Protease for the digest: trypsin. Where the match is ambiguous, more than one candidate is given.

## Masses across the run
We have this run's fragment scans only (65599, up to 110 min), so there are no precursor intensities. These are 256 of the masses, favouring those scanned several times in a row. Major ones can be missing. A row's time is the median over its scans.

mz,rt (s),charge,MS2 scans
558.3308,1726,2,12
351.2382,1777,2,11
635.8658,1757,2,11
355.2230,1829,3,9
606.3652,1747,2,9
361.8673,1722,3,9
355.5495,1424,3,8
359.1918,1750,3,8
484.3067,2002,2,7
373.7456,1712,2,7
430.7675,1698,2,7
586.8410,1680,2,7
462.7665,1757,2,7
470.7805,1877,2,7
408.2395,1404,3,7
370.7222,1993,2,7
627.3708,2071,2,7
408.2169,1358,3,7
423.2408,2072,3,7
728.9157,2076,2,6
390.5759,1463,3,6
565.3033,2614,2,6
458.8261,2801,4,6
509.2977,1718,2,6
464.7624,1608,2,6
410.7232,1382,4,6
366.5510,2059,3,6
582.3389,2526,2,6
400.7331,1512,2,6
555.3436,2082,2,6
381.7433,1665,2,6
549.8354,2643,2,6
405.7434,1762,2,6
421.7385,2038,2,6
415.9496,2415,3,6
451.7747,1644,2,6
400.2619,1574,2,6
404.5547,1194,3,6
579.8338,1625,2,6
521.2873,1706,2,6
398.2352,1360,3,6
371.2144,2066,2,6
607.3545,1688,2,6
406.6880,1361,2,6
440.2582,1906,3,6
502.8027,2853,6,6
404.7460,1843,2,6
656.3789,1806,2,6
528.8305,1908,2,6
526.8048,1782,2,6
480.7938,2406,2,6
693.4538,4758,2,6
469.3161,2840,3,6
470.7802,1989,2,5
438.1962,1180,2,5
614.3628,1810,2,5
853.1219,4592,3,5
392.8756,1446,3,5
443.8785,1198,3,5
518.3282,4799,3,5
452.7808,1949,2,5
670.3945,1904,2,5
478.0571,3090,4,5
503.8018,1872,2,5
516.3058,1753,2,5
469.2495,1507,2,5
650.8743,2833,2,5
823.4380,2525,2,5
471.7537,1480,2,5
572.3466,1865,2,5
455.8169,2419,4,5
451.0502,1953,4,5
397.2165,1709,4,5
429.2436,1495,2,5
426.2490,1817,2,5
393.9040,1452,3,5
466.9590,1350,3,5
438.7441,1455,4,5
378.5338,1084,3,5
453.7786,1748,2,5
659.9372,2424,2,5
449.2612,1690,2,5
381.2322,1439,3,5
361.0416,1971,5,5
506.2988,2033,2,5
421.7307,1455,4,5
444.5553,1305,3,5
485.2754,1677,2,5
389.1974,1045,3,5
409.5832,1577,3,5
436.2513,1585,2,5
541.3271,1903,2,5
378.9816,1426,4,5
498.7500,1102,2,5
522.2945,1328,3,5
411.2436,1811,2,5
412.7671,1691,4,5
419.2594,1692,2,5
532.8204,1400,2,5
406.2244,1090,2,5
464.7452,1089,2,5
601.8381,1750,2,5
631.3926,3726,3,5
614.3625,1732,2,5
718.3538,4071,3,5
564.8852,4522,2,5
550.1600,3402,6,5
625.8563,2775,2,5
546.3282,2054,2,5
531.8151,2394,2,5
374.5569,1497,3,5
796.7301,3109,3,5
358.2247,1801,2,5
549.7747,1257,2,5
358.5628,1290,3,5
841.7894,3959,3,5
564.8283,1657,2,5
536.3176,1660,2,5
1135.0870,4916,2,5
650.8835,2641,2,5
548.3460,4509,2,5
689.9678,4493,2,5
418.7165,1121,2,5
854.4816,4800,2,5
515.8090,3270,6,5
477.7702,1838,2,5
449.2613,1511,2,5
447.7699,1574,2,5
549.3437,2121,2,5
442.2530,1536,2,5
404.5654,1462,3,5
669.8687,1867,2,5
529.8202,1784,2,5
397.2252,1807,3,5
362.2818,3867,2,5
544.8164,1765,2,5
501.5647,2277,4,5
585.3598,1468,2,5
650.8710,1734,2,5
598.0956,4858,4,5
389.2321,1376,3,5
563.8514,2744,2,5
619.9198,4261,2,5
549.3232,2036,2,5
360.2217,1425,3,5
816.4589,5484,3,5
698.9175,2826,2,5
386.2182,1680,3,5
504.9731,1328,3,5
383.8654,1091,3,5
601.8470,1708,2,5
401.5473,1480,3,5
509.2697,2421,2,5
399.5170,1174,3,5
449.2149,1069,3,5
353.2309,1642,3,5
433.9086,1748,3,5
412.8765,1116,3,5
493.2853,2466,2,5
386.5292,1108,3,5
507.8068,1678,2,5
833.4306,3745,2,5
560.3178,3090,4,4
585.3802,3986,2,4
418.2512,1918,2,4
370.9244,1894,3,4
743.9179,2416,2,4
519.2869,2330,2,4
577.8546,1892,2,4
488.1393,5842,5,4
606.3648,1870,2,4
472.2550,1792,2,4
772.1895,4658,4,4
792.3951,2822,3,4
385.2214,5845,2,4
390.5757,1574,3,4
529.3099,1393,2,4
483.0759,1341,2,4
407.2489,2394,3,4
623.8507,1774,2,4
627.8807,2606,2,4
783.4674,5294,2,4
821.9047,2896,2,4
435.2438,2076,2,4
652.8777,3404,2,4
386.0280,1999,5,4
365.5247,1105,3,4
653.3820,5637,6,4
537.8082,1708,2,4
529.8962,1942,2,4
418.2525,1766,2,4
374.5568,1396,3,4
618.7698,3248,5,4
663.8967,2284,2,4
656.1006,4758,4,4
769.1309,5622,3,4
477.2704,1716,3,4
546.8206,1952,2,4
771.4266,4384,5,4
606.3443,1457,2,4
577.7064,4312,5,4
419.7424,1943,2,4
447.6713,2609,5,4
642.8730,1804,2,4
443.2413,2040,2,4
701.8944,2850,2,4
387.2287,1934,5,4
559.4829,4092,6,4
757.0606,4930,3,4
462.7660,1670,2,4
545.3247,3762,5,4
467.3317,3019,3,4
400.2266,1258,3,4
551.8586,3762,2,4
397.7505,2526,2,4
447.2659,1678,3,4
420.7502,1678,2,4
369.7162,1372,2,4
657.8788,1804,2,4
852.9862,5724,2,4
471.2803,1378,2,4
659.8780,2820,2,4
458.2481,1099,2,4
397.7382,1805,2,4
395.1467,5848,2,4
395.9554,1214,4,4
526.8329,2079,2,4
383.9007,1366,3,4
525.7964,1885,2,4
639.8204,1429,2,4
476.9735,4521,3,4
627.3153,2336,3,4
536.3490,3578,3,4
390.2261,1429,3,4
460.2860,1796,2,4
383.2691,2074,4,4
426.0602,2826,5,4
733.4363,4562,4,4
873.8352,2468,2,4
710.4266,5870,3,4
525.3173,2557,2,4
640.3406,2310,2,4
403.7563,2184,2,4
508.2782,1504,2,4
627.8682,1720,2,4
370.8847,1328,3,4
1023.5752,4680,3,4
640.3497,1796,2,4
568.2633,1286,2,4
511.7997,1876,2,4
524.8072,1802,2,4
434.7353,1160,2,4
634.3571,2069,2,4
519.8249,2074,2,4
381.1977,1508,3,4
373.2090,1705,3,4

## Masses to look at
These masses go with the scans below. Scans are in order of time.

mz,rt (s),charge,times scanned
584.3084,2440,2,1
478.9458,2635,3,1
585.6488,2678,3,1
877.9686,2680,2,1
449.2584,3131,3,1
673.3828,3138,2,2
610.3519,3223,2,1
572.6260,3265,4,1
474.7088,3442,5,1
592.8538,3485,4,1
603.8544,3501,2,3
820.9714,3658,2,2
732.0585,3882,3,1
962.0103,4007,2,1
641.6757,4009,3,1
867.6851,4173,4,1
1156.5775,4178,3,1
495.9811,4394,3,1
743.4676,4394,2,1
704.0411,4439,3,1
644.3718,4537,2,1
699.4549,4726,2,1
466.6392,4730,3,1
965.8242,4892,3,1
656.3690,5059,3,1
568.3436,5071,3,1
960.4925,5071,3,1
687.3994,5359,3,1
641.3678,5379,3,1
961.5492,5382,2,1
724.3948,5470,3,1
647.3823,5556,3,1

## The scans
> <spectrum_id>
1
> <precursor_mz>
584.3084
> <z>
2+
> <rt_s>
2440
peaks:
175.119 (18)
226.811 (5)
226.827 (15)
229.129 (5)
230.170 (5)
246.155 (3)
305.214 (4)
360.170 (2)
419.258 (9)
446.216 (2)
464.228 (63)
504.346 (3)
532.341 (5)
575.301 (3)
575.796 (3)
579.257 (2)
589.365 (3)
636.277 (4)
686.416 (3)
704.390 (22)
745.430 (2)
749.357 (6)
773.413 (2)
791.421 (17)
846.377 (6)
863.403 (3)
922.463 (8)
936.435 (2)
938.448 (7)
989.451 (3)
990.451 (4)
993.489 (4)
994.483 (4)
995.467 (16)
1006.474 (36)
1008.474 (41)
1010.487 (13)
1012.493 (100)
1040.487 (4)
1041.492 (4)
Fragment annotation: y1 = 175.119, y2-NH3 = 229.129, y2 = 246.155, cleaved tag = 305.214, y3-NH3 = 360.170, b1 = 419.258, y4-H2O = 446.216, y4 = 464.228, a2 = 504.346, b2 = 532.341, precursor-H2O^2 = 575.301, precursor-NH3^2 = 575.796, y5 = 579.257, b3 = 589.365, y6 = 636.277, b4 = 704.390, y7 = 749.357, b5-H2O = 773.413, b5 = 791.421, b6 = 922.463, b7 = 993.489
Candidate: (+304.21)-NIGDSMAR, 99%

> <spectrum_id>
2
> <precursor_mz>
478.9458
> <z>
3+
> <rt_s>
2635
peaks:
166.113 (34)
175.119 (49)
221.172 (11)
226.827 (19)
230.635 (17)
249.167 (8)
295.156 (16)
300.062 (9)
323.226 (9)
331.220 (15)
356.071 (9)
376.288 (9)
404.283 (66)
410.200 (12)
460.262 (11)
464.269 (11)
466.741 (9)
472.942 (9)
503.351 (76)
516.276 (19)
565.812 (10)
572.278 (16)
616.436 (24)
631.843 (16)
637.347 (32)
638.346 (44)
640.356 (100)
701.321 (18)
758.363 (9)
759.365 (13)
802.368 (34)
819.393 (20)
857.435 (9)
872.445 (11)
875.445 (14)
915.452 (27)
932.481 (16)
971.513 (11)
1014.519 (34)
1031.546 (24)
Fragment annotation: y2^2 = 166.113, y1 = 175.119, y3^2 = 230.635, y4^2 = 295.156, y2 = 331.220, a1 = 376.288, b1 = 404.283, y6^2 = 410.200, y3 = 460.262, y7^2 = 466.741, precursor-H2O^3 = 472.942, b2 = 503.351, y8^2 = 516.276, y4-NH3 = 572.278, b3 = 616.436, y5-NH3 = 701.321, y6-NH3 = 802.368, y6 = 819.393, y7-NH3 = 915.452, y7 = 932.481, y8-NH3 = 1014.519, y8 = 1031.546
Candidate: (+304.21)-VVLTEEERR, 99%

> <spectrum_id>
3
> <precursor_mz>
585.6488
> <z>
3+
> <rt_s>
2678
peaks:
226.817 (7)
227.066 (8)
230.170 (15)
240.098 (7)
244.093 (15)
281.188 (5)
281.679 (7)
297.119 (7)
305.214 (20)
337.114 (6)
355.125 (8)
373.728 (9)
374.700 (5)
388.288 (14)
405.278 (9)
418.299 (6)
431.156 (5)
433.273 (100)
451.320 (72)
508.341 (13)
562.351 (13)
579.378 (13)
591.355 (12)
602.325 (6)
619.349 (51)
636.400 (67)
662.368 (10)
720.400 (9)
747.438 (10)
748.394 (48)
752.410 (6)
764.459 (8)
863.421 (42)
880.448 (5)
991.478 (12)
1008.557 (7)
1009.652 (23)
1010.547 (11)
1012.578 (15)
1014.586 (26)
Fragment annotation: int(DQ) = 244.093, y2-NH3^2 = 281.679, cleaved tag = 305.214, a1 = 405.278, int(WED) = 431.156, b1 = 433.273, y1 = 451.320, y2-NH3 = 562.351, y2 = 579.378, a2 = 591.355, b2-NH3 = 602.325, b2 = 619.349, y3 = 636.400, a3 = 720.400, y4-NH3 = 747.438, b3 = 748.394, y4 = 764.459, b4 = 863.421, b5 = 991.478
Candidate: (+304.21)-QWEDQQGQK(+304.21), 99%

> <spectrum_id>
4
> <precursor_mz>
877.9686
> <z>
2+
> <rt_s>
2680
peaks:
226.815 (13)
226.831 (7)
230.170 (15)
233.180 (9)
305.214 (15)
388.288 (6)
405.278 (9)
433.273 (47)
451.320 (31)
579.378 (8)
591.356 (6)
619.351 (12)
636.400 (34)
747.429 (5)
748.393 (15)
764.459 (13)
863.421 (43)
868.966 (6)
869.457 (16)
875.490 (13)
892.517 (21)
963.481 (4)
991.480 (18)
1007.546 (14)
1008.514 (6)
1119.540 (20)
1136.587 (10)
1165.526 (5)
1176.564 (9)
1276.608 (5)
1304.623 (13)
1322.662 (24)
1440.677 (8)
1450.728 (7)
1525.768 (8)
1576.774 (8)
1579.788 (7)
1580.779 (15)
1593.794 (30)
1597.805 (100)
The same neutral mass as scan 3, in a different charge state and at about the same time. Recurring here: that scan's b2, b3, b4, b5, y1, y2, y3 and y4.
Fragment annotation: cleaved tag = 305.214, a1 = 405.278, b1 = 433.273, y1 = 451.320, y2 = 579.378, a2 = 591.356, b2 = 619.351, y3 = 636.400, y4-NH3 = 747.429, b3 = 748.393, y4 = 764.459, b4 = 863.421, precursor-H2O^2 = 868.966, precursor-NH3^2 = 869.457, y5-NH3 = 875.490, y5 = 892.517, a5 = 963.481, b5 = 991.480, y6 = 1007.546, b6 = 1119.540, y7 = 1136.587, b7 = 1176.564, b8 = 1304.623, y8 = 1322.662
Candidate: (+304.21)-QWEDQQGQK(+304.21), 99%

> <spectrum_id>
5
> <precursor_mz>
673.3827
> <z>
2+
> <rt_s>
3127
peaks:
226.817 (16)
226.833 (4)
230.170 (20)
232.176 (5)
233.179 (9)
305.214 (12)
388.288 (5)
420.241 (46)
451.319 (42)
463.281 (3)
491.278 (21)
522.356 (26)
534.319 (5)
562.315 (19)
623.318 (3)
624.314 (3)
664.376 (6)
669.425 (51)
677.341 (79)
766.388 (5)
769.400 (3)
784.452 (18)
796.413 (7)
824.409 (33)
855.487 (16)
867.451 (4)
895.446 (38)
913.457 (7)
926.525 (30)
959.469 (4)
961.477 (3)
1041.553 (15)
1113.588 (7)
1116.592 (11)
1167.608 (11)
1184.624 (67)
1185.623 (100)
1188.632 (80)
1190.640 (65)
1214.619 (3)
Fragment annotation: cleaved tag = 305.214, b1 = 420.241, y1 = 451.319, a2 = 463.281, b2 = 491.278, y2 = 522.356, a3 = 534.319, b3 = 562.315, precursor-H2O^2 = 664.376, y3 = 669.425, b4 = 677.341, y4 = 784.452, a5 = 796.413, b5 = 824.409, y5 = 855.487, a6 = 867.451, b6 = 895.446, y6 = 926.525
Candidate: (+304.21)-DAADFAK(+304.21), 99%

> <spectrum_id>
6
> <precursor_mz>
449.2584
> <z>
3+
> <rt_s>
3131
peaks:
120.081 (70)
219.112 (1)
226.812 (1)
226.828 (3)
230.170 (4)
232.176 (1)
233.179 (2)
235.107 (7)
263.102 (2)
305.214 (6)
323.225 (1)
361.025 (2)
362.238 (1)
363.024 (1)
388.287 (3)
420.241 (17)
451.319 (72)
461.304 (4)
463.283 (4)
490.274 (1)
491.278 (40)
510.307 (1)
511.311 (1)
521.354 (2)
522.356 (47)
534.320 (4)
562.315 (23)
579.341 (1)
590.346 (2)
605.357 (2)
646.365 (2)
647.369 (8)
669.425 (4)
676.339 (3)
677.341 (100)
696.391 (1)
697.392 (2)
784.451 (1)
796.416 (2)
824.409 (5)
Same neutral mass as scan 5, in a different charge state and at about the same time. The peaks in common include that scan's b2, b3, b4, b5, y1, y2, y3 and y4.
Fragment annotation: imm F = 120.081, int(FA) = 219.112, int(DF-CO) = 235.107, int(DF) = 263.102, cleaved tag = 305.214, b1 = 420.241, y1 = 451.319, a2 = 463.283, b2 = 491.278, y2 = 522.356, a3 = 534.320, b3 = 562.315, y3 = 669.425, b4 = 677.341, y4 = 784.451, a5 = 796.416, b5 = 824.409
Candidate: (+304.21)-DAADFAK(+304.21), 99%

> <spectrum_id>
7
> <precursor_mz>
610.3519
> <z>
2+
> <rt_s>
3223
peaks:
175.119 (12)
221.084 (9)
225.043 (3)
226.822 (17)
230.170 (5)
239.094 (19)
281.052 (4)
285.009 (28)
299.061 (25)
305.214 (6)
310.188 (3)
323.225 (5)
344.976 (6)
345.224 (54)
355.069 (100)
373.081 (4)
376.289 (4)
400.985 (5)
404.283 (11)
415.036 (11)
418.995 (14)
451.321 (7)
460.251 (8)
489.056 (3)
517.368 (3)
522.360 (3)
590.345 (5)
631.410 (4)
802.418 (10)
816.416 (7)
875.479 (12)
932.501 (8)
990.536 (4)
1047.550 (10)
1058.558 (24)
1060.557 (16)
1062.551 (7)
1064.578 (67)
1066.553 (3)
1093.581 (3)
Fragment annotation: y1 = 175.119, cleaved tag = 305.214, y3 = 345.224, a1 = 376.289, b1 = 404.283, y4 = 460.251, b2 = 517.368, b3 = 631.410, y7 = 816.416, b5 = 875.479, b6 = 932.501
Candidate: (+304.21)-VLNEDGLR, 99%

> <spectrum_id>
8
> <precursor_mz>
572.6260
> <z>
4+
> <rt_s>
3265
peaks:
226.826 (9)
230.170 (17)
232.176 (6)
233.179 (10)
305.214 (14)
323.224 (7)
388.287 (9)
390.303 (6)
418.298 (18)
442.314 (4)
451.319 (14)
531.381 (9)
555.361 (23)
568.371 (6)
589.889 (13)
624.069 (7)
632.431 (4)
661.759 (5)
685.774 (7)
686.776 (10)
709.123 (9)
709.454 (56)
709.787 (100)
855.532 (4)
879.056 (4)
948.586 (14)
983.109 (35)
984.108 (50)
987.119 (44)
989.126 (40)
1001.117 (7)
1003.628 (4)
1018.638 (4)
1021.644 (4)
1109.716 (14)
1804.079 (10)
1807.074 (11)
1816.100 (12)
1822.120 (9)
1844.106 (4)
Fragment annotation: cleaved tag = 305.214, a1 = 390.303, b1 = 418.298, y2^2 = 442.314, y1 = 451.319, b2 = 531.381, y4^2 = 555.361, precursor-NH3^4 = 568.371, b5^2 = 589.889, y8^3 = 624.069, b3 = 632.431, y7^2 = 879.056, y4 = 1109.716
Candidate: (+304.21)-LLTNK(+304.21)PEK(+304.21)K(+304.21), 99%

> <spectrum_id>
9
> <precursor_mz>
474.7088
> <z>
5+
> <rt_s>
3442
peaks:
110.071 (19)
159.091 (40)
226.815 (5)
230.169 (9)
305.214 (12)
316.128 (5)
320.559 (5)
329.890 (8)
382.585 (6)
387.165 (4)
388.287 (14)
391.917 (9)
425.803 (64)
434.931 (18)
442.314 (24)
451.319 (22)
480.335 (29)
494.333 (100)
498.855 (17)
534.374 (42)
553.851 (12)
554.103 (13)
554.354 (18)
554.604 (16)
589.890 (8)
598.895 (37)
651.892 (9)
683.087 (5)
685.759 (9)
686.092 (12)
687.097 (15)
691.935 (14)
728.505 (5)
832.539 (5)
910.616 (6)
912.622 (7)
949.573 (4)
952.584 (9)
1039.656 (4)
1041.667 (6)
Fragment annotation: imm H = 110.071, imm W = 159.091, cleaved tag = 305.214, int(WE) = 316.128, b3^3 = 329.890, int(WEA) = 387.165, b4^3 = 391.917, b2^2 = 425.803, b5^3 = 434.931, y2^2 = 442.314, y1 = 451.319, b3^2 = 494.333, y3^2 = 498.855, y4^2 = 534.374, y5-H2O^2 = 589.890, y5^2 = 598.895, b5^2 = 651.892, y6^2 = 691.935
Candidate: (+304.21)-LK(+304.21)HWEAIK(+304.21)K(+304.21), 99%

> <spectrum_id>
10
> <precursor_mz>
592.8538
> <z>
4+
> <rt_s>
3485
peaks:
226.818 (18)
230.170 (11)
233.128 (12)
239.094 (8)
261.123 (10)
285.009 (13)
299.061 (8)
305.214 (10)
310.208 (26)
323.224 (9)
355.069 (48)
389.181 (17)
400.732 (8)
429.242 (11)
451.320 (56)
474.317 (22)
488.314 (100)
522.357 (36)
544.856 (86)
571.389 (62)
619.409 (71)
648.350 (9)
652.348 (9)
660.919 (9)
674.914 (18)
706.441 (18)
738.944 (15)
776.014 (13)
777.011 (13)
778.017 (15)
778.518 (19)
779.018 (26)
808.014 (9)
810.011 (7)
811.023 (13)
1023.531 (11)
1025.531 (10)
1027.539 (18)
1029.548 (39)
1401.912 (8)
Fragment annotation: int(PY-CO) = 233.128, int(PY) = 261.123, cleaved tag = 305.214, y3^2 = 310.208, int(PYQ) = 389.181, y1 = 451.320, b3^2 = 488.314, y2 = 522.357, b4^2 = 544.856, y3 = 619.409, b6^2 = 674.914, y4 = 706.441, b7^2 = 738.944
Candidate: (+304.21)-K(+304.21)THIPYQWSPAK(+304.21), 99%

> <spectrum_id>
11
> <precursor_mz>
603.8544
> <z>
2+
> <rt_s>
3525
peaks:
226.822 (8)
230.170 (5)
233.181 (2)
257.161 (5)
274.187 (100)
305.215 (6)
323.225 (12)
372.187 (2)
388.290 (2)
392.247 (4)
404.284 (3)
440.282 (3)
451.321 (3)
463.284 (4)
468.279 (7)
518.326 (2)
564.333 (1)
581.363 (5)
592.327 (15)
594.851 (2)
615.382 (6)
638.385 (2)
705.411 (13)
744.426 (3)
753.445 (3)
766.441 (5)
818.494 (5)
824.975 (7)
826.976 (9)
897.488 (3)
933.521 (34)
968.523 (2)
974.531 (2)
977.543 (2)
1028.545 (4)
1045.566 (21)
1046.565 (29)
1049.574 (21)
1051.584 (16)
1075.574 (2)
Fragment annotation: y2-NH3 = 257.161, y2 = 274.187, cleaved tag = 305.215, y3-NH3 = 372.187, b1 = 392.247, b2 = 463.284, a3 = 564.333, b3 = 592.327, precursor-H2O^2 = 594.851, y5 = 615.382, b4 = 705.411, y6 = 744.426, b5 = 818.494, b6 = 933.521
Candidate: (+304.21)-SAELLDVR, 99%

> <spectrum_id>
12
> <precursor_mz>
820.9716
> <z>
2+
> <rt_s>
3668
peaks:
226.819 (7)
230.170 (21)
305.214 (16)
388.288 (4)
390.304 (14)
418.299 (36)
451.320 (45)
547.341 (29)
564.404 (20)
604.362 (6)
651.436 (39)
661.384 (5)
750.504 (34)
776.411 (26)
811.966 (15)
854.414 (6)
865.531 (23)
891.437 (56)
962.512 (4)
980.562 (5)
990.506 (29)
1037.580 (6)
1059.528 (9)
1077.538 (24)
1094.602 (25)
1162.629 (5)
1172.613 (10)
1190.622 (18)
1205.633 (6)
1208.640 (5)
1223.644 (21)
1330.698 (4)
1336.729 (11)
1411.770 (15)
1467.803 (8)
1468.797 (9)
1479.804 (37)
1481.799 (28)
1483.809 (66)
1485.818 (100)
Fragment annotation: cleaved tag = 305.214, a1 = 390.304, b1 = 418.299, y1 = 451.320, b2 = 547.341, y2 = 564.404, b3 = 604.362, y3 = 651.436, b4 = 661.384, y4 = 750.504, b5 = 776.411, precursor-H2O^2 = 811.966, y5 = 865.531, b6 = 891.437, a7 = 962.512, y6 = 980.562, b7 = 990.506, y7 = 1037.580, b8-H2O = 1059.528, b8 = 1077.538, y8 = 1094.602, a9 = 1162.629, b9-H2O = 1172.613, b9 = 1190.622, y9-H2O = 1205.633, y9 = 1223.644
Candidate: (+304.21)-LEGGN(+0.98)DVSLK(+304.21), 99%

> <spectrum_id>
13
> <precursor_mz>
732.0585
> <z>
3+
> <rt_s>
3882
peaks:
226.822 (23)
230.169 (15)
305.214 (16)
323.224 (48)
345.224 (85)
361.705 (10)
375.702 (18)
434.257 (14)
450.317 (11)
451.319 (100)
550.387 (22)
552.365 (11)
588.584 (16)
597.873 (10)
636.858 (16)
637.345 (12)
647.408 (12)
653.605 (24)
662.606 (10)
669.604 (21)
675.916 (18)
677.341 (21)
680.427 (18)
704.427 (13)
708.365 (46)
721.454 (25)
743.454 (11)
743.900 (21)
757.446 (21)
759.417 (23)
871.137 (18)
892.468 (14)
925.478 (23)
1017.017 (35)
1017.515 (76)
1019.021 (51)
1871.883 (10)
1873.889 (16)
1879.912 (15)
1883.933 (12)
Fragment annotation: cleaved tag = 305.214, y3 = 345.224, b1 = 434.257, b6^2 = 636.858, int(K(+304.21)VD) = 647.408, b4 = 677.341, y6 = 708.365, b8^2 = 743.900, y10^2 = 759.417, b11^2 = 925.478
Candidate: (+304.21)-EGADYK(+304.21)VDFTDGIR, 90%

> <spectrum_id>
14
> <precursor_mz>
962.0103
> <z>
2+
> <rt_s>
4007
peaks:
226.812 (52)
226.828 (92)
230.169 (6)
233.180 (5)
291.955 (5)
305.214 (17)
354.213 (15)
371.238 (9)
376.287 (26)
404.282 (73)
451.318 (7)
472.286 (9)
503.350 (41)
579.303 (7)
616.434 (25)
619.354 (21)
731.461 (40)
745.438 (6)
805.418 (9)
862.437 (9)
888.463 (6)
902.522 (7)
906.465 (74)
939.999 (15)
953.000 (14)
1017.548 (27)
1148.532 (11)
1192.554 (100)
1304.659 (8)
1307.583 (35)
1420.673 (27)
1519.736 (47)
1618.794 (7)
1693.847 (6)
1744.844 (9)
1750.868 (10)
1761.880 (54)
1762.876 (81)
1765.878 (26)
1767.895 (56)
Fragment annotation: cleaved tag = 305.214, y3-NH3 = 354.213, y3 = 371.238, a1 = 376.287, b1 = 404.282, y4 = 472.286, b2 = 503.350, b3 = 616.434, y5 = 619.354, b4 = 731.461, y7 = 805.418, y8-H2O = 888.463, b6 = 902.522, y8 = 906.465, precursor-H2O^2 = 953.000, b7 = 1017.548, y11 = 1192.554, b10 = 1304.659, y12 = 1307.583, y13 = 1420.673, y14 = 1519.736
Candidate: (+304.21)-VVIDGNDTGEFTPVR, 99%

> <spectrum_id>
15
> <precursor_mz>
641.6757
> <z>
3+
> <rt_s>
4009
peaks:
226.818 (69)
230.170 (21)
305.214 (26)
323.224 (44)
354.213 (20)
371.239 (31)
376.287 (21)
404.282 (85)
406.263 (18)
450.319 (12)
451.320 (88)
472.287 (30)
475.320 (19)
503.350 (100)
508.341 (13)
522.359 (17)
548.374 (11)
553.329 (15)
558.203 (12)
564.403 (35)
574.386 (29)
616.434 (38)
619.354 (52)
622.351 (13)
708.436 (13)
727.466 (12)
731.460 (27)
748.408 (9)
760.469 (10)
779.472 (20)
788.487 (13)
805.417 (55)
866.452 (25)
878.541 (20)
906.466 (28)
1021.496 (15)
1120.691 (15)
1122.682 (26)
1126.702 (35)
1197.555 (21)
Same neutral mass as scan 14, at another charge and at about the same time. Recurring here: that scan's b2, b3, b4, y3, y4, y5, y7 and y8.
Fragment annotation: cleaved tag = 305.214, y3-NH3 = 354.213, y3 = 371.239, a1 = 376.287, b1 = 404.282, y4 = 472.287, b2 = 503.350, b3 = 616.434, y5 = 619.354, b4 = 731.460, b5 = 788.487, y7 = 805.417, y8 = 906.466, y9 = 1021.496
Candidate: (+304.21)-VVIDGNDTGEFTPVR, 99%

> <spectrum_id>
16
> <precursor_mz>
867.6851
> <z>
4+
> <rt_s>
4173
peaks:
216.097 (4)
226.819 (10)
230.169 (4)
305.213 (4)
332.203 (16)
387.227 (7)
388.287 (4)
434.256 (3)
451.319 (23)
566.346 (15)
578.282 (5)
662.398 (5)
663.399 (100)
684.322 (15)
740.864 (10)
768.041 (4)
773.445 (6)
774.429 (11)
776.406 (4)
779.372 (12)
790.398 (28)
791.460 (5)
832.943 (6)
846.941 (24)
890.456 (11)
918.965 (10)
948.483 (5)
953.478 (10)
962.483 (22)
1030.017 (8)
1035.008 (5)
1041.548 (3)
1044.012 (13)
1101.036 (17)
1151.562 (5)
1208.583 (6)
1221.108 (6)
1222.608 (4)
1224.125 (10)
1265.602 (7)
Fragment annotation: int(NT) = 216.097, cleaved tag = 305.213, y3^2 = 332.203, y4-H2O^2 = 387.227, b1 = 434.256, y1 = 451.319, y2 = 566.346, b7^2 = 578.282, y3 = 663.399, b9^2 = 684.322, b10^2 = 740.864, y4-H2O = 773.445, y4-NH3 = 774.429, b4 = 779.372, b11^2 = 790.398, y4 = 791.460, b12^2 = 846.941, b13^2 = 890.456, b14^2 = 918.965, b15-H2O^2 = 953.478, b15^2 = 962.483, b16-H2O^2 = 1035.008, b16^2 = 1044.012, b17^2 = 1101.036, b18^2 = 1151.562, b19^2 = 1208.583, b20^2 = 1265.602
Candidate: (+304.21)-ETEDGYRPDLVLSGSYNTNNFQPDK(+304.21), 99%

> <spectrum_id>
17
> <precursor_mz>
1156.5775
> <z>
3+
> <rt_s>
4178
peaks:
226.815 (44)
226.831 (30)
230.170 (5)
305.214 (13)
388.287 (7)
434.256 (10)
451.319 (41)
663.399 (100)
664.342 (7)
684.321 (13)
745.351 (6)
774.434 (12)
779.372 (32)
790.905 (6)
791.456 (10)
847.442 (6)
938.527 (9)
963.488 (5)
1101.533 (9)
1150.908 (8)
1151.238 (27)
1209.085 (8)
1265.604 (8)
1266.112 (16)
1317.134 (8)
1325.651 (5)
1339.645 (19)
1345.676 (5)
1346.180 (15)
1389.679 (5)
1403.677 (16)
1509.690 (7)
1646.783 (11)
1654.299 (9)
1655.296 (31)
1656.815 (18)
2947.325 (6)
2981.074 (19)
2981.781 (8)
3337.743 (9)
The same neutral mass as scan 16, at another charge and at about the same time. The peaks in common include scan 16's b1, b4, b9^2, b20^2, y1, y3 and y4.
Fragment annotation: cleaved tag = 305.214, b1 = 434.256, y1 = 451.319, y3 = 663.399, b3 = 664.342, b9^2 = 684.321, y4-NH3 = 774.434, b4 = 779.372, y4 = 791.456, y5 = 938.527, precursor-NH3^3 = 1150.908, precursor-NH3^3 M+1 = 1151.238, b20^2 = 1265.604, b20^2 M+1 = 1266.112
Candidate: (+304.21)-ETEDGYRPDLVLSGSYNTNNFQPDK(+304.21), 90%

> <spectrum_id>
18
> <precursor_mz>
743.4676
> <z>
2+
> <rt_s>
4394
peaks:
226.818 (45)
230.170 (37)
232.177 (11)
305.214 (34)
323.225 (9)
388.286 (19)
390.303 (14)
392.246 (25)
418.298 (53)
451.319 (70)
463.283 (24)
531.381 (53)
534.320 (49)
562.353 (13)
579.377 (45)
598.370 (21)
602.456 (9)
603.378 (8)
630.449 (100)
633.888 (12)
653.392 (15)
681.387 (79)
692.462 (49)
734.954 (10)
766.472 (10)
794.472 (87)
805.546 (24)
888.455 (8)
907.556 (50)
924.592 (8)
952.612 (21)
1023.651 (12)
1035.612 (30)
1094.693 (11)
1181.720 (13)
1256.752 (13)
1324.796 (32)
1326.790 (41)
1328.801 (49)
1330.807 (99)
Fragment annotation: cleaved tag = 305.214, b1 = 392.246, y1 = 451.319, b2 = 463.283, b3 = 534.320, y2-NH3 = 562.353, y2 = 579.377, a4 = 653.392, b4 = 681.387, y3 = 692.462, precursor-NH3^2 = 734.954, a5 = 766.472, b5 = 794.472, y4 = 805.546, b6 = 907.556, y5 = 952.612, y6 = 1023.651, b7 = 1035.612, y7 = 1094.693
Candidate: (+304.21)-SAAFLLQK(+304.21), 99%

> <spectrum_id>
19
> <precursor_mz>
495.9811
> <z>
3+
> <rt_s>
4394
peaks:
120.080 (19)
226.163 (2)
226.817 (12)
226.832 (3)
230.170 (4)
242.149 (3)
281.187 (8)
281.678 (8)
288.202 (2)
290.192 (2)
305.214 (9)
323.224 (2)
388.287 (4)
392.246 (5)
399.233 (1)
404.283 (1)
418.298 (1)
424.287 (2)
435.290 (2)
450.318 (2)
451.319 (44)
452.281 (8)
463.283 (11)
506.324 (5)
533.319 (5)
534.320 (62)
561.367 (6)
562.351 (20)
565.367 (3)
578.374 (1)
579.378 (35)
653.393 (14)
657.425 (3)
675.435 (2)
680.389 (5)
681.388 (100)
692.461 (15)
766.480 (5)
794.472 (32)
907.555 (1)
The same neutral mass as scan 18, in a different charge state and at about the same time. Recurring here: that scan's b2, b3, b4, b5, b6, y1, y2 and y3.
Fragment annotation: imm F = 120.080, y1^2 = 226.163, int(LQ) = 242.149, y2-NH3^2 = 281.678, y2^2 = 290.192, cleaved tag = 305.214, b1 = 392.246, a2 = 435.290, y1 = 451.319, b2 = 463.283, a3 = 506.324, b3 = 534.320, y2-H2O = 561.367, y2-NH3 = 562.351, y2 = 579.378, a4 = 653.393, y3-NH3 = 675.435, b4 = 681.388, y3 = 692.461, a5 = 766.480, b5 = 794.472, b6 = 907.555
Candidate: (+304.21)-SAAFLLQK(+304.21), 99%

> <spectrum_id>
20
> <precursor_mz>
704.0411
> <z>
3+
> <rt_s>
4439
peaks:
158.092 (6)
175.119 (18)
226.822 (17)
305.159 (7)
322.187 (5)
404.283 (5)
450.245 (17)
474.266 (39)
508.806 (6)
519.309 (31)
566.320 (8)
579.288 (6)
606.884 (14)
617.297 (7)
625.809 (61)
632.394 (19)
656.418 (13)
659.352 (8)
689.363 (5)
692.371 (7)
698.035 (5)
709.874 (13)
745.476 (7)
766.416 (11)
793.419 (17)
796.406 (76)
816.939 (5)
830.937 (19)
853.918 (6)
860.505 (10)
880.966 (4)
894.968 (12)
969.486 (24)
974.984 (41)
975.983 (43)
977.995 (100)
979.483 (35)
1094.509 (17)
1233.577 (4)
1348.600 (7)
Fragment annotation: y1-NH3 = 158.092, y1 = 175.119, y2-NH3 = 305.159, y2 = 322.187, b1 = 404.283, y3 = 450.245, b6^2 = 508.806, b2 = 519.309, b7^2 = 566.320, y4 = 579.288, y10-NH3^2 = 617.297, y10^2 = 625.809, b3 = 632.394, b9^2 = 659.352, y5 = 692.371, precursor-H2O^3 = 698.035, b10^2 = 709.874, b4 = 745.476, b11^2 = 766.416, y6 = 793.419, y13^2 = 796.406, b12^2 = 830.937, y14^2 = 853.918, b5 = 860.505, b13^2 = 894.968, y8 = 979.483, y9 = 1094.509, y10-NH3 = 1233.577, y11-NH3 = 1348.600
Candidate: (+304.21)-VDLLDRDGETLEQFR, 99%

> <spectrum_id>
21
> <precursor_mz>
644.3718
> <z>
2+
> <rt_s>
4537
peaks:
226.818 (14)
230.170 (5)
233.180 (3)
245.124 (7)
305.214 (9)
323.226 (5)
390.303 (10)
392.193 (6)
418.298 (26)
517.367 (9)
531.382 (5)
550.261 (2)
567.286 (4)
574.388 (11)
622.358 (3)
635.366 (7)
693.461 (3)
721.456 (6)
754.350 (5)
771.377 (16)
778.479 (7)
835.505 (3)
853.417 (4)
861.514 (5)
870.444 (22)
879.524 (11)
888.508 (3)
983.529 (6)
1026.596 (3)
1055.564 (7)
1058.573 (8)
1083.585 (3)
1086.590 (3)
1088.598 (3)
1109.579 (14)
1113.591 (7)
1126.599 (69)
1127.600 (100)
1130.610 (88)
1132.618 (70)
Fragment annotation: y2-NH3 = 245.124, cleaved tag = 305.214, a1 = 390.303, y3-NH3 = 392.193, b1 = 418.298, b2 = 517.367, y5-NH3 = 550.261, y5 = 567.286, b3 = 574.388, precursor-H2O^2 = 635.366, a4 = 693.461, b4 = 721.456, y7-NH3 = 754.350, y7 = 771.377, b5 = 778.479, y8-NH3 = 853.417, b6-H2O = 861.514, y8 = 870.444, b6 = 879.524, b7 = 1026.596
Candidate: (+304.21)-LVGFGTFSR, 99%

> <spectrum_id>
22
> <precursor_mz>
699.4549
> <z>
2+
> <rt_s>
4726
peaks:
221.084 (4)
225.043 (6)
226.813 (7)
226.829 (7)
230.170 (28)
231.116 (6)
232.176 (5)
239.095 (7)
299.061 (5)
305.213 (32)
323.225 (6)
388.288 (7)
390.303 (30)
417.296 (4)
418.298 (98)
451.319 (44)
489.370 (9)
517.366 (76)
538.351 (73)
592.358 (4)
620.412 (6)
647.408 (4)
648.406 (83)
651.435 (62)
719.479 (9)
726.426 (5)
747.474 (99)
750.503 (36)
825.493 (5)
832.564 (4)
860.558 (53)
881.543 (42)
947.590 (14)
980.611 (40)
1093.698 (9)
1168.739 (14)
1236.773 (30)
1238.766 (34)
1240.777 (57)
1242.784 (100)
Fragment annotation: int(VM) = 231.116, cleaved tag = 305.213, a1 = 390.303, b1 = 418.298, y1 = 451.319, a2 = 489.370, b2 = 517.366, y2 = 538.351, a3 = 620.412, b3 = 648.406, y3 = 651.435, a4 = 719.479, b4 = 747.474, y4 = 750.503, a5 = 832.564, b5 = 860.558, y5 = 881.543, b6 = 947.590, y6 = 980.611
Candidate: (+304.21)-LVMVISK(+304.21), 99%

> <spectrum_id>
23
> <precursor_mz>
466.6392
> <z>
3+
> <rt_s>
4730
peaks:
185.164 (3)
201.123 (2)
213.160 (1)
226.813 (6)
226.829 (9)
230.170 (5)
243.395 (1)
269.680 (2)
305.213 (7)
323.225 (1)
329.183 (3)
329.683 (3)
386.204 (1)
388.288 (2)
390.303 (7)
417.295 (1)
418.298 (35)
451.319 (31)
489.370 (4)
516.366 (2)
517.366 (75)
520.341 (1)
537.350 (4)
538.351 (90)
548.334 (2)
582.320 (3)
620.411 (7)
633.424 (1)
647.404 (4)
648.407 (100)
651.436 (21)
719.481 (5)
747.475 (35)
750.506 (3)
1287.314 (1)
The same neutral mass as scan 22, at another charge and at about the same time. Recurring here: that scan's b1, b2, b3, b4, y1, y2, y3 and y4.
Fragment annotation: int(VI-CO) = 185.164, int(IS) = 201.123, int(VI) = 213.160, y2^2 = 269.680, cleaved tag = 305.213, a1 = 390.303, b1 = 418.298, y1 = 451.319, a2 = 489.370, b2 = 517.366, y2-H2O = 520.341, y2 = 538.351, a3 = 620.411, y3-H2O = 633.424, b3 = 648.407, y3 = 651.436, a4 = 719.481, b4 = 747.475, y4 = 750.506
Candidate: (+304.21)-LVMVISK(+304.21), 99%

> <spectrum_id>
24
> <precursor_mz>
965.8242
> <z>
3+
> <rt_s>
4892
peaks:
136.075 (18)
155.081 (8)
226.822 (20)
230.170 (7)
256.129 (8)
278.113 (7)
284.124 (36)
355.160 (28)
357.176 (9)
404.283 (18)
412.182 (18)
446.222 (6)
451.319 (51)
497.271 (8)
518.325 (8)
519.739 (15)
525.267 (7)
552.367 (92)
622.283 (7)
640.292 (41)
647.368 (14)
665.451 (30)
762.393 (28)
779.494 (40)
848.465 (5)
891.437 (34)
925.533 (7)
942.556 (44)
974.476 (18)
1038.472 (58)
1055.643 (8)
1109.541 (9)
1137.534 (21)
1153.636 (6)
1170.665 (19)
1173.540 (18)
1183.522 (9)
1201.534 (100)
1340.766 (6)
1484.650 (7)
Fragment annotation: imm Y = 136.075, int(PG) = 155.081, int(YN) = 278.113, int(PGE) = 284.124, int(PGEA) = 355.160, int(AGID) = 357.176, b1 = 404.283, int(PGEAG) = 412.182, y1 = 451.319, b2 = 518.325, int(PGEAGI) = 525.267, y2 = 552.367, b3 = 647.368, y3 = 665.451, b4 = 762.393, y4 = 779.494, b5 = 891.437, y5-NH3 = 925.533, y5 = 942.556, b6-CH4SO = 974.476, b6 = 1038.472, y6 = 1055.643, b7-CH4SO = 1137.534, y7-NH3 = 1153.636, y7 = 1170.665, a7 = 1173.540, b7-H2O = 1183.522, b7 = 1201.534, y9 = 1340.766, b10 = 1484.650
Candidate: (+304.21)-VNEDEM(+15.99)YPGEAGIDIYNLTK(+304.21), 99%

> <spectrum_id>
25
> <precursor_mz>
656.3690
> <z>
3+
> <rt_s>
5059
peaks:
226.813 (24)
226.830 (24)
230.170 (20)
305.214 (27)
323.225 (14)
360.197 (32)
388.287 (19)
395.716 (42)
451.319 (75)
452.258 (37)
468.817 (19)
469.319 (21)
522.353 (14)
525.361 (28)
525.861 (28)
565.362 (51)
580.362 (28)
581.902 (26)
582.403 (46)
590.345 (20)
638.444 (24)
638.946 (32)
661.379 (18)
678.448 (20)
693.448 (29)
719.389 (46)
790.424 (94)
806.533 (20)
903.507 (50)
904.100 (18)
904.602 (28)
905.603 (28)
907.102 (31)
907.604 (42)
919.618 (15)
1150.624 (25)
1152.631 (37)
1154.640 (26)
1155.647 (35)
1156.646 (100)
Fragment annotation: cleaved tag = 305.214, y1 = 451.319, y2 = 565.362, b3 = 590.345, y3 = 678.448, b4 = 719.389, b5 = 790.424, b6 = 903.507
Candidate: (+304.21)-DAVEALAEDALNK(+304.21), 99%

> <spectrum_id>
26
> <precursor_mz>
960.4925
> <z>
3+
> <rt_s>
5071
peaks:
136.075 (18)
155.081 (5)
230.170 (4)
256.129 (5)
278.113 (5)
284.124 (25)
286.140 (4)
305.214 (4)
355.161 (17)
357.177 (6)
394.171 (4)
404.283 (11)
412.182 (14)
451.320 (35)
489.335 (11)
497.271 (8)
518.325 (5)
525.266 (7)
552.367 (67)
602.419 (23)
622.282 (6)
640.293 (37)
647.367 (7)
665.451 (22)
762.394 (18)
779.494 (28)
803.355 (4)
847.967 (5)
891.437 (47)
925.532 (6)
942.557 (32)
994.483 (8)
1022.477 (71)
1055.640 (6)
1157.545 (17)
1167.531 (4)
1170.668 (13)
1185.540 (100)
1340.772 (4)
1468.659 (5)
Relative to scan 24, this peptide measures about 16.00 Da lighter. Recurring here: scan 24's y1, y2, y3, y4, y5, y6, y7 and y9. Shifted by that mass: that scan's b6 to 1022.477, b7 to 1185.540, b10 to 1468.659.
Fragment annotation: imm Y = 136.075, int(PG) = 155.081, int(YN) = 278.113, int(PGE) = 284.124, int(GID) = 286.140, cleaved tag = 305.214, int(PGEA) = 355.161, int(AGID) = 357.177, b1 = 404.283, int(PGEAG) = 412.182, y1 = 451.320, b2 = 518.325, int(PGEAGI) = 525.266, y2 = 552.367, b3 = 647.367, y3 = 665.451, b4 = 762.394, y4 = 779.494, y13^2 = 847.967, b5 = 891.437, y5-NH3 = 925.532, y5 = 942.557, a6 = 994.483, b6 = 1022.477, y6 = 1055.640, a7 = 1157.545, b7-H2O = 1167.531, y7 = 1170.668, b7 = 1185.540, y9 = 1340.772, b10 = 1468.659
Candidate: (+304.21)-VNEDEMYPGEAGIDIYNLTK(+304.21), 99%

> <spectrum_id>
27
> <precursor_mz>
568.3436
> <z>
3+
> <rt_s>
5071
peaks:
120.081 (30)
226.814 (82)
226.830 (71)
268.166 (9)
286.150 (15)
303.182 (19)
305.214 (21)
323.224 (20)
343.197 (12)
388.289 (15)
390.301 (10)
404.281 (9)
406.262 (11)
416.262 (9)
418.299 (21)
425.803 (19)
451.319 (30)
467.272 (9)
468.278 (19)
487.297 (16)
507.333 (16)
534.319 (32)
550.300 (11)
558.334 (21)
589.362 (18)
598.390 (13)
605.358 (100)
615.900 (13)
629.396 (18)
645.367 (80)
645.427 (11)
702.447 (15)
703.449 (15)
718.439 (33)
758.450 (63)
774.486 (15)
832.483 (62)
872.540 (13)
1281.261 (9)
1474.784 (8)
Fragment annotation: y2-NH3 = 286.150, cleaved tag = 305.214, int(LSAA) = 343.197, b1 = 406.262, y3 = 416.262, y4 = 487.297, b2 = 534.319, y5 = 558.334, b3 = 605.358, y6 = 645.367, b4 = 718.439, y7 = 758.450, b5 = 832.483
Candidate: (+304.21)-TQALNILSAAIQR, 99%

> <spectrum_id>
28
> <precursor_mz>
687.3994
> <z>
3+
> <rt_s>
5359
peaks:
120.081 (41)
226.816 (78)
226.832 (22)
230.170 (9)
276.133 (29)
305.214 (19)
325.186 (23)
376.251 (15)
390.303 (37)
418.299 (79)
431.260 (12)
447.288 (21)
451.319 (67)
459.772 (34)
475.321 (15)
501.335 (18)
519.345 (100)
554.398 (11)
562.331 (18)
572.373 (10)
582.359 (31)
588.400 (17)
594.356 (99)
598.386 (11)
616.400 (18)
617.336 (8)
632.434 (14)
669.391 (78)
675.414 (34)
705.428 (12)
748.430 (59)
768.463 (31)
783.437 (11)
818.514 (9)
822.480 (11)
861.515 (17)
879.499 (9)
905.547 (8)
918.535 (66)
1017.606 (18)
Fragment annotation: imm F = 120.081, int(FQ) = 276.133, cleaved tag = 305.214, int(PGLG) = 325.186, b1 = 376.251, b2 = 447.288, y1 = 451.319, y2 = 582.359, b3 = 594.356, y3 = 669.391, b5 = 748.430, y4 = 768.463, b6 = 861.515, y5-NH3 = 879.499, b7 = 918.535, b8 = 1017.606
Candidate: (+304.21)-AAFPGLGVFQVSMK(+304.21), 99%

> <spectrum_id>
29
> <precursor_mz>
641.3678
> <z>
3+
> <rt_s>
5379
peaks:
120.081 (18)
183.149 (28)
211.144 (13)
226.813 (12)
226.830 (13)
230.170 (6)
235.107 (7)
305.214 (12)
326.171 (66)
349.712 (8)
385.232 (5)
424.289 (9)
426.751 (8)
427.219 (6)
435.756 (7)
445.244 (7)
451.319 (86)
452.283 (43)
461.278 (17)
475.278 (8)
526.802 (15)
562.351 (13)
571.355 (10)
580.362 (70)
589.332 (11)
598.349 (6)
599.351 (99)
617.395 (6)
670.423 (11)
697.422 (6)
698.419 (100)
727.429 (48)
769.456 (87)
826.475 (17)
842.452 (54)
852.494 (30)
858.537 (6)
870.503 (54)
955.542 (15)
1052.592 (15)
Fragment annotation: imm F = 120.081, int(PL-CO) = 183.149, int(PL) = 211.144, cleaved tag = 305.214, int(PLD) = 326.171, a1 = 424.289, int(TPLD) = 427.219, y1 = 451.319, b1 = 452.283, y6^2 = 526.802, y2-H2O = 562.351, a2 = 571.355, y2 = 580.362, b2 = 599.351, a3 = 670.423, b3 = 698.419, y3 = 727.429, b4 = 769.456, y4 = 842.452, b5-H2O = 852.494, b5 = 870.503, y5 = 955.542, y6 = 1052.592
Candidate: (+304.21)-FFVATPLDFEK(+304.21), 99%

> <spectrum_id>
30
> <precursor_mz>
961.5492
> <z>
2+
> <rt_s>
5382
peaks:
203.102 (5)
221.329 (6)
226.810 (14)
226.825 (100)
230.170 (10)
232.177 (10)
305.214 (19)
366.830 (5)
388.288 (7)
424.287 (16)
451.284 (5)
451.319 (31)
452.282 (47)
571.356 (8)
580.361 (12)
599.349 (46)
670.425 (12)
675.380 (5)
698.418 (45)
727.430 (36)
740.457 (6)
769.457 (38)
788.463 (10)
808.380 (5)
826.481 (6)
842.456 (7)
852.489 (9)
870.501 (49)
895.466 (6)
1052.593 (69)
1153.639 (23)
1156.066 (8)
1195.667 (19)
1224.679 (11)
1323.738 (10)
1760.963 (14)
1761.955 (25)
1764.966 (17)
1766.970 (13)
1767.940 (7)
The same neutral mass as scan 29, in a different charge state and at about the same time. The peaks in common include scan 29's b3, b4, b5, y1, y2, y3, y4 and y6.
Fragment annotation: cleaved tag = 305.214, a1 = 424.287, y1 = 451.319, b1 = 452.282, a2 = 571.356, y2 = 580.361, b2 = 599.349, a3 = 670.425, b3 = 698.418, y3 = 727.430, b4 = 769.457, y4 = 842.456, b5-H2O = 852.489, b5 = 870.501, y6 = 1052.593, y7 = 1153.639, b8 = 1195.667, y8 = 1224.679, y9 = 1323.738
Candidate: (+304.21)-FFVATPLDFEK(+304.21), 99%

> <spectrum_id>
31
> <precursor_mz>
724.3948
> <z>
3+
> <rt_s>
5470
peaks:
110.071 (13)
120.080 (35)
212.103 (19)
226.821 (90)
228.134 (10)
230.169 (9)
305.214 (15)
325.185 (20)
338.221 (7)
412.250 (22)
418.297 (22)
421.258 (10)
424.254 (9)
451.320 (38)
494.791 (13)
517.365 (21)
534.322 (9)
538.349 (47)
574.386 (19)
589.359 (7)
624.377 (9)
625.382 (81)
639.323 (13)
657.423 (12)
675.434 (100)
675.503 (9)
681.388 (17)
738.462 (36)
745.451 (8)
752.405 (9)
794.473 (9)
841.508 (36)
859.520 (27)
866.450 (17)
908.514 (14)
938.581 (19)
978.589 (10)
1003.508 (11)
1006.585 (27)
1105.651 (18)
Fragment annotation: imm H = 110.071, imm F = 120.080, cleaved tag = 305.214, b2 = 534.322, y5 = 639.323, b3 = 681.388, y6 = 752.405, b4 = 794.473, y7 = 866.450, b5 = 908.514, y8 = 1003.508
Candidate: (+304.21)-QTFINFLHNLPFYGR, 99%

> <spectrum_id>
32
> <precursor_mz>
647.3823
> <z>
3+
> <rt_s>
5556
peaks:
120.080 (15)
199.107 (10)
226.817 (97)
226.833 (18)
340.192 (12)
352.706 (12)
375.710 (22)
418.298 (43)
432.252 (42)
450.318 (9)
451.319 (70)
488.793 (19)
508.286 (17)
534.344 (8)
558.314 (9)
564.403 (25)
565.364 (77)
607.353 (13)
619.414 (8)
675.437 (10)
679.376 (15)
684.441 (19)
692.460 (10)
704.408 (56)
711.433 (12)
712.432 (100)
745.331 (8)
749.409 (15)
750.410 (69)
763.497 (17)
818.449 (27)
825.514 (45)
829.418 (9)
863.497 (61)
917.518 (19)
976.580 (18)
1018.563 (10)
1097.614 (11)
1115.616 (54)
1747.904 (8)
Fragment annotation: imm F = 120.080, int(PT) = 199.107, y6^2 = 352.706, b1 = 418.298, y4 = 508.286, y10^2 = 558.314, b2 = 565.364, y5 = 607.353, y12-H2O^2 = 679.376, a3 = 684.441, y6 = 704.408, b3 = 712.432, y7 = 818.449, b4 = 825.514, y8 = 917.518, y9 = 1018.563, y10-H2O = 1097.614, y10 = 1115.616
Candidate: (+304.21)-IFFIPTVNPVGIYR, 99%

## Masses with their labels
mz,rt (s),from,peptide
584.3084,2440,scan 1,(+304.21)-NIGDSMAR
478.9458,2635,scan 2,(+304.21)-VVLTEEERR
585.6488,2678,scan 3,(+304.21)-QWEDQQGQK(+304.21)
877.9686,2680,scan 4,(+304.21)-QWEDQQGQK(+304.21)
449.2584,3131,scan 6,(+304.21)-DAADFAK(+304.21)
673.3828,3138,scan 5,(+304.21)-DAADFAK(+304.21)
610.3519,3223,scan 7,(+304.21)-VLNEDGLR
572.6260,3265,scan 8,(+304.21)-LLTNK(+304.21)PEK(+304.21)K(+304.21)
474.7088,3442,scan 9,(+304.21)-LK(+304.21)HWEAIK(+304.21)K(+304.21)
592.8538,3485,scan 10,(+304.21)-K(+304.21)THIPYQWSPAK(+304.21)
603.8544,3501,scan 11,(+304.21)-SAELLDVR
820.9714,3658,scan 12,(+304.21)-LEGGN(+0.98)DVSLK(+304.21)
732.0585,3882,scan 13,(+304.21)-EGADYK(+304.21)VDFTDGIR
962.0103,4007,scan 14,(+304.21)-VVIDGNDTGEFTPVR
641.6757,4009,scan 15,(+304.21)-VVIDGNDTGEFTPVR
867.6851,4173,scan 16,(+304.21)-ETEDGYRPDLVLSGSYNTNNFQPDK(+304.21)
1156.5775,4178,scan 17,(+304.21)-ETEDGYRPDLVLSGSYNTNNFQPDK(+304.21)
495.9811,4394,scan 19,(+304.21)-SAAFLLQK(+304.21)
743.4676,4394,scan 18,(+304.21)-SAAFLLQK(+304.21)
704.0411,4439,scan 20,(+304.21)-VDLLDRDGETLEQFR
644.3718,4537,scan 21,(+304.21)-LVGFGTFSR
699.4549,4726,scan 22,(+304.21)-LVMVISK(+304.21)
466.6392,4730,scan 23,(+304.21)-LVMVISK(+304.21)
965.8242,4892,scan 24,(+304.21)-VNEDEM(+15.99)YPGEAGIDIYNLTK(+304.21)
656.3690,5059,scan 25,(+304.21)-DAVEALAEDALNK(+304.21)
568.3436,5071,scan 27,(+304.21)-TQALNILSAAIQR
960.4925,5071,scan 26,(+304.21)-VNEDEMYPGEAGIDIYNLTK(+304.21)
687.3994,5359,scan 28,(+304.21)-AAFPGLGVFQVSMK(+304.21)
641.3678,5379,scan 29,(+304.21)-FFVATPLDFEK(+304.21)
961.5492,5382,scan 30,(+304.21)-FFVATPLDFEK(+304.21)
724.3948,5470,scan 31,(+304.21)-QTFINFLHNLPFYGR
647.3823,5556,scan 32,(+304.21)-IFFIPTVNPVGIYR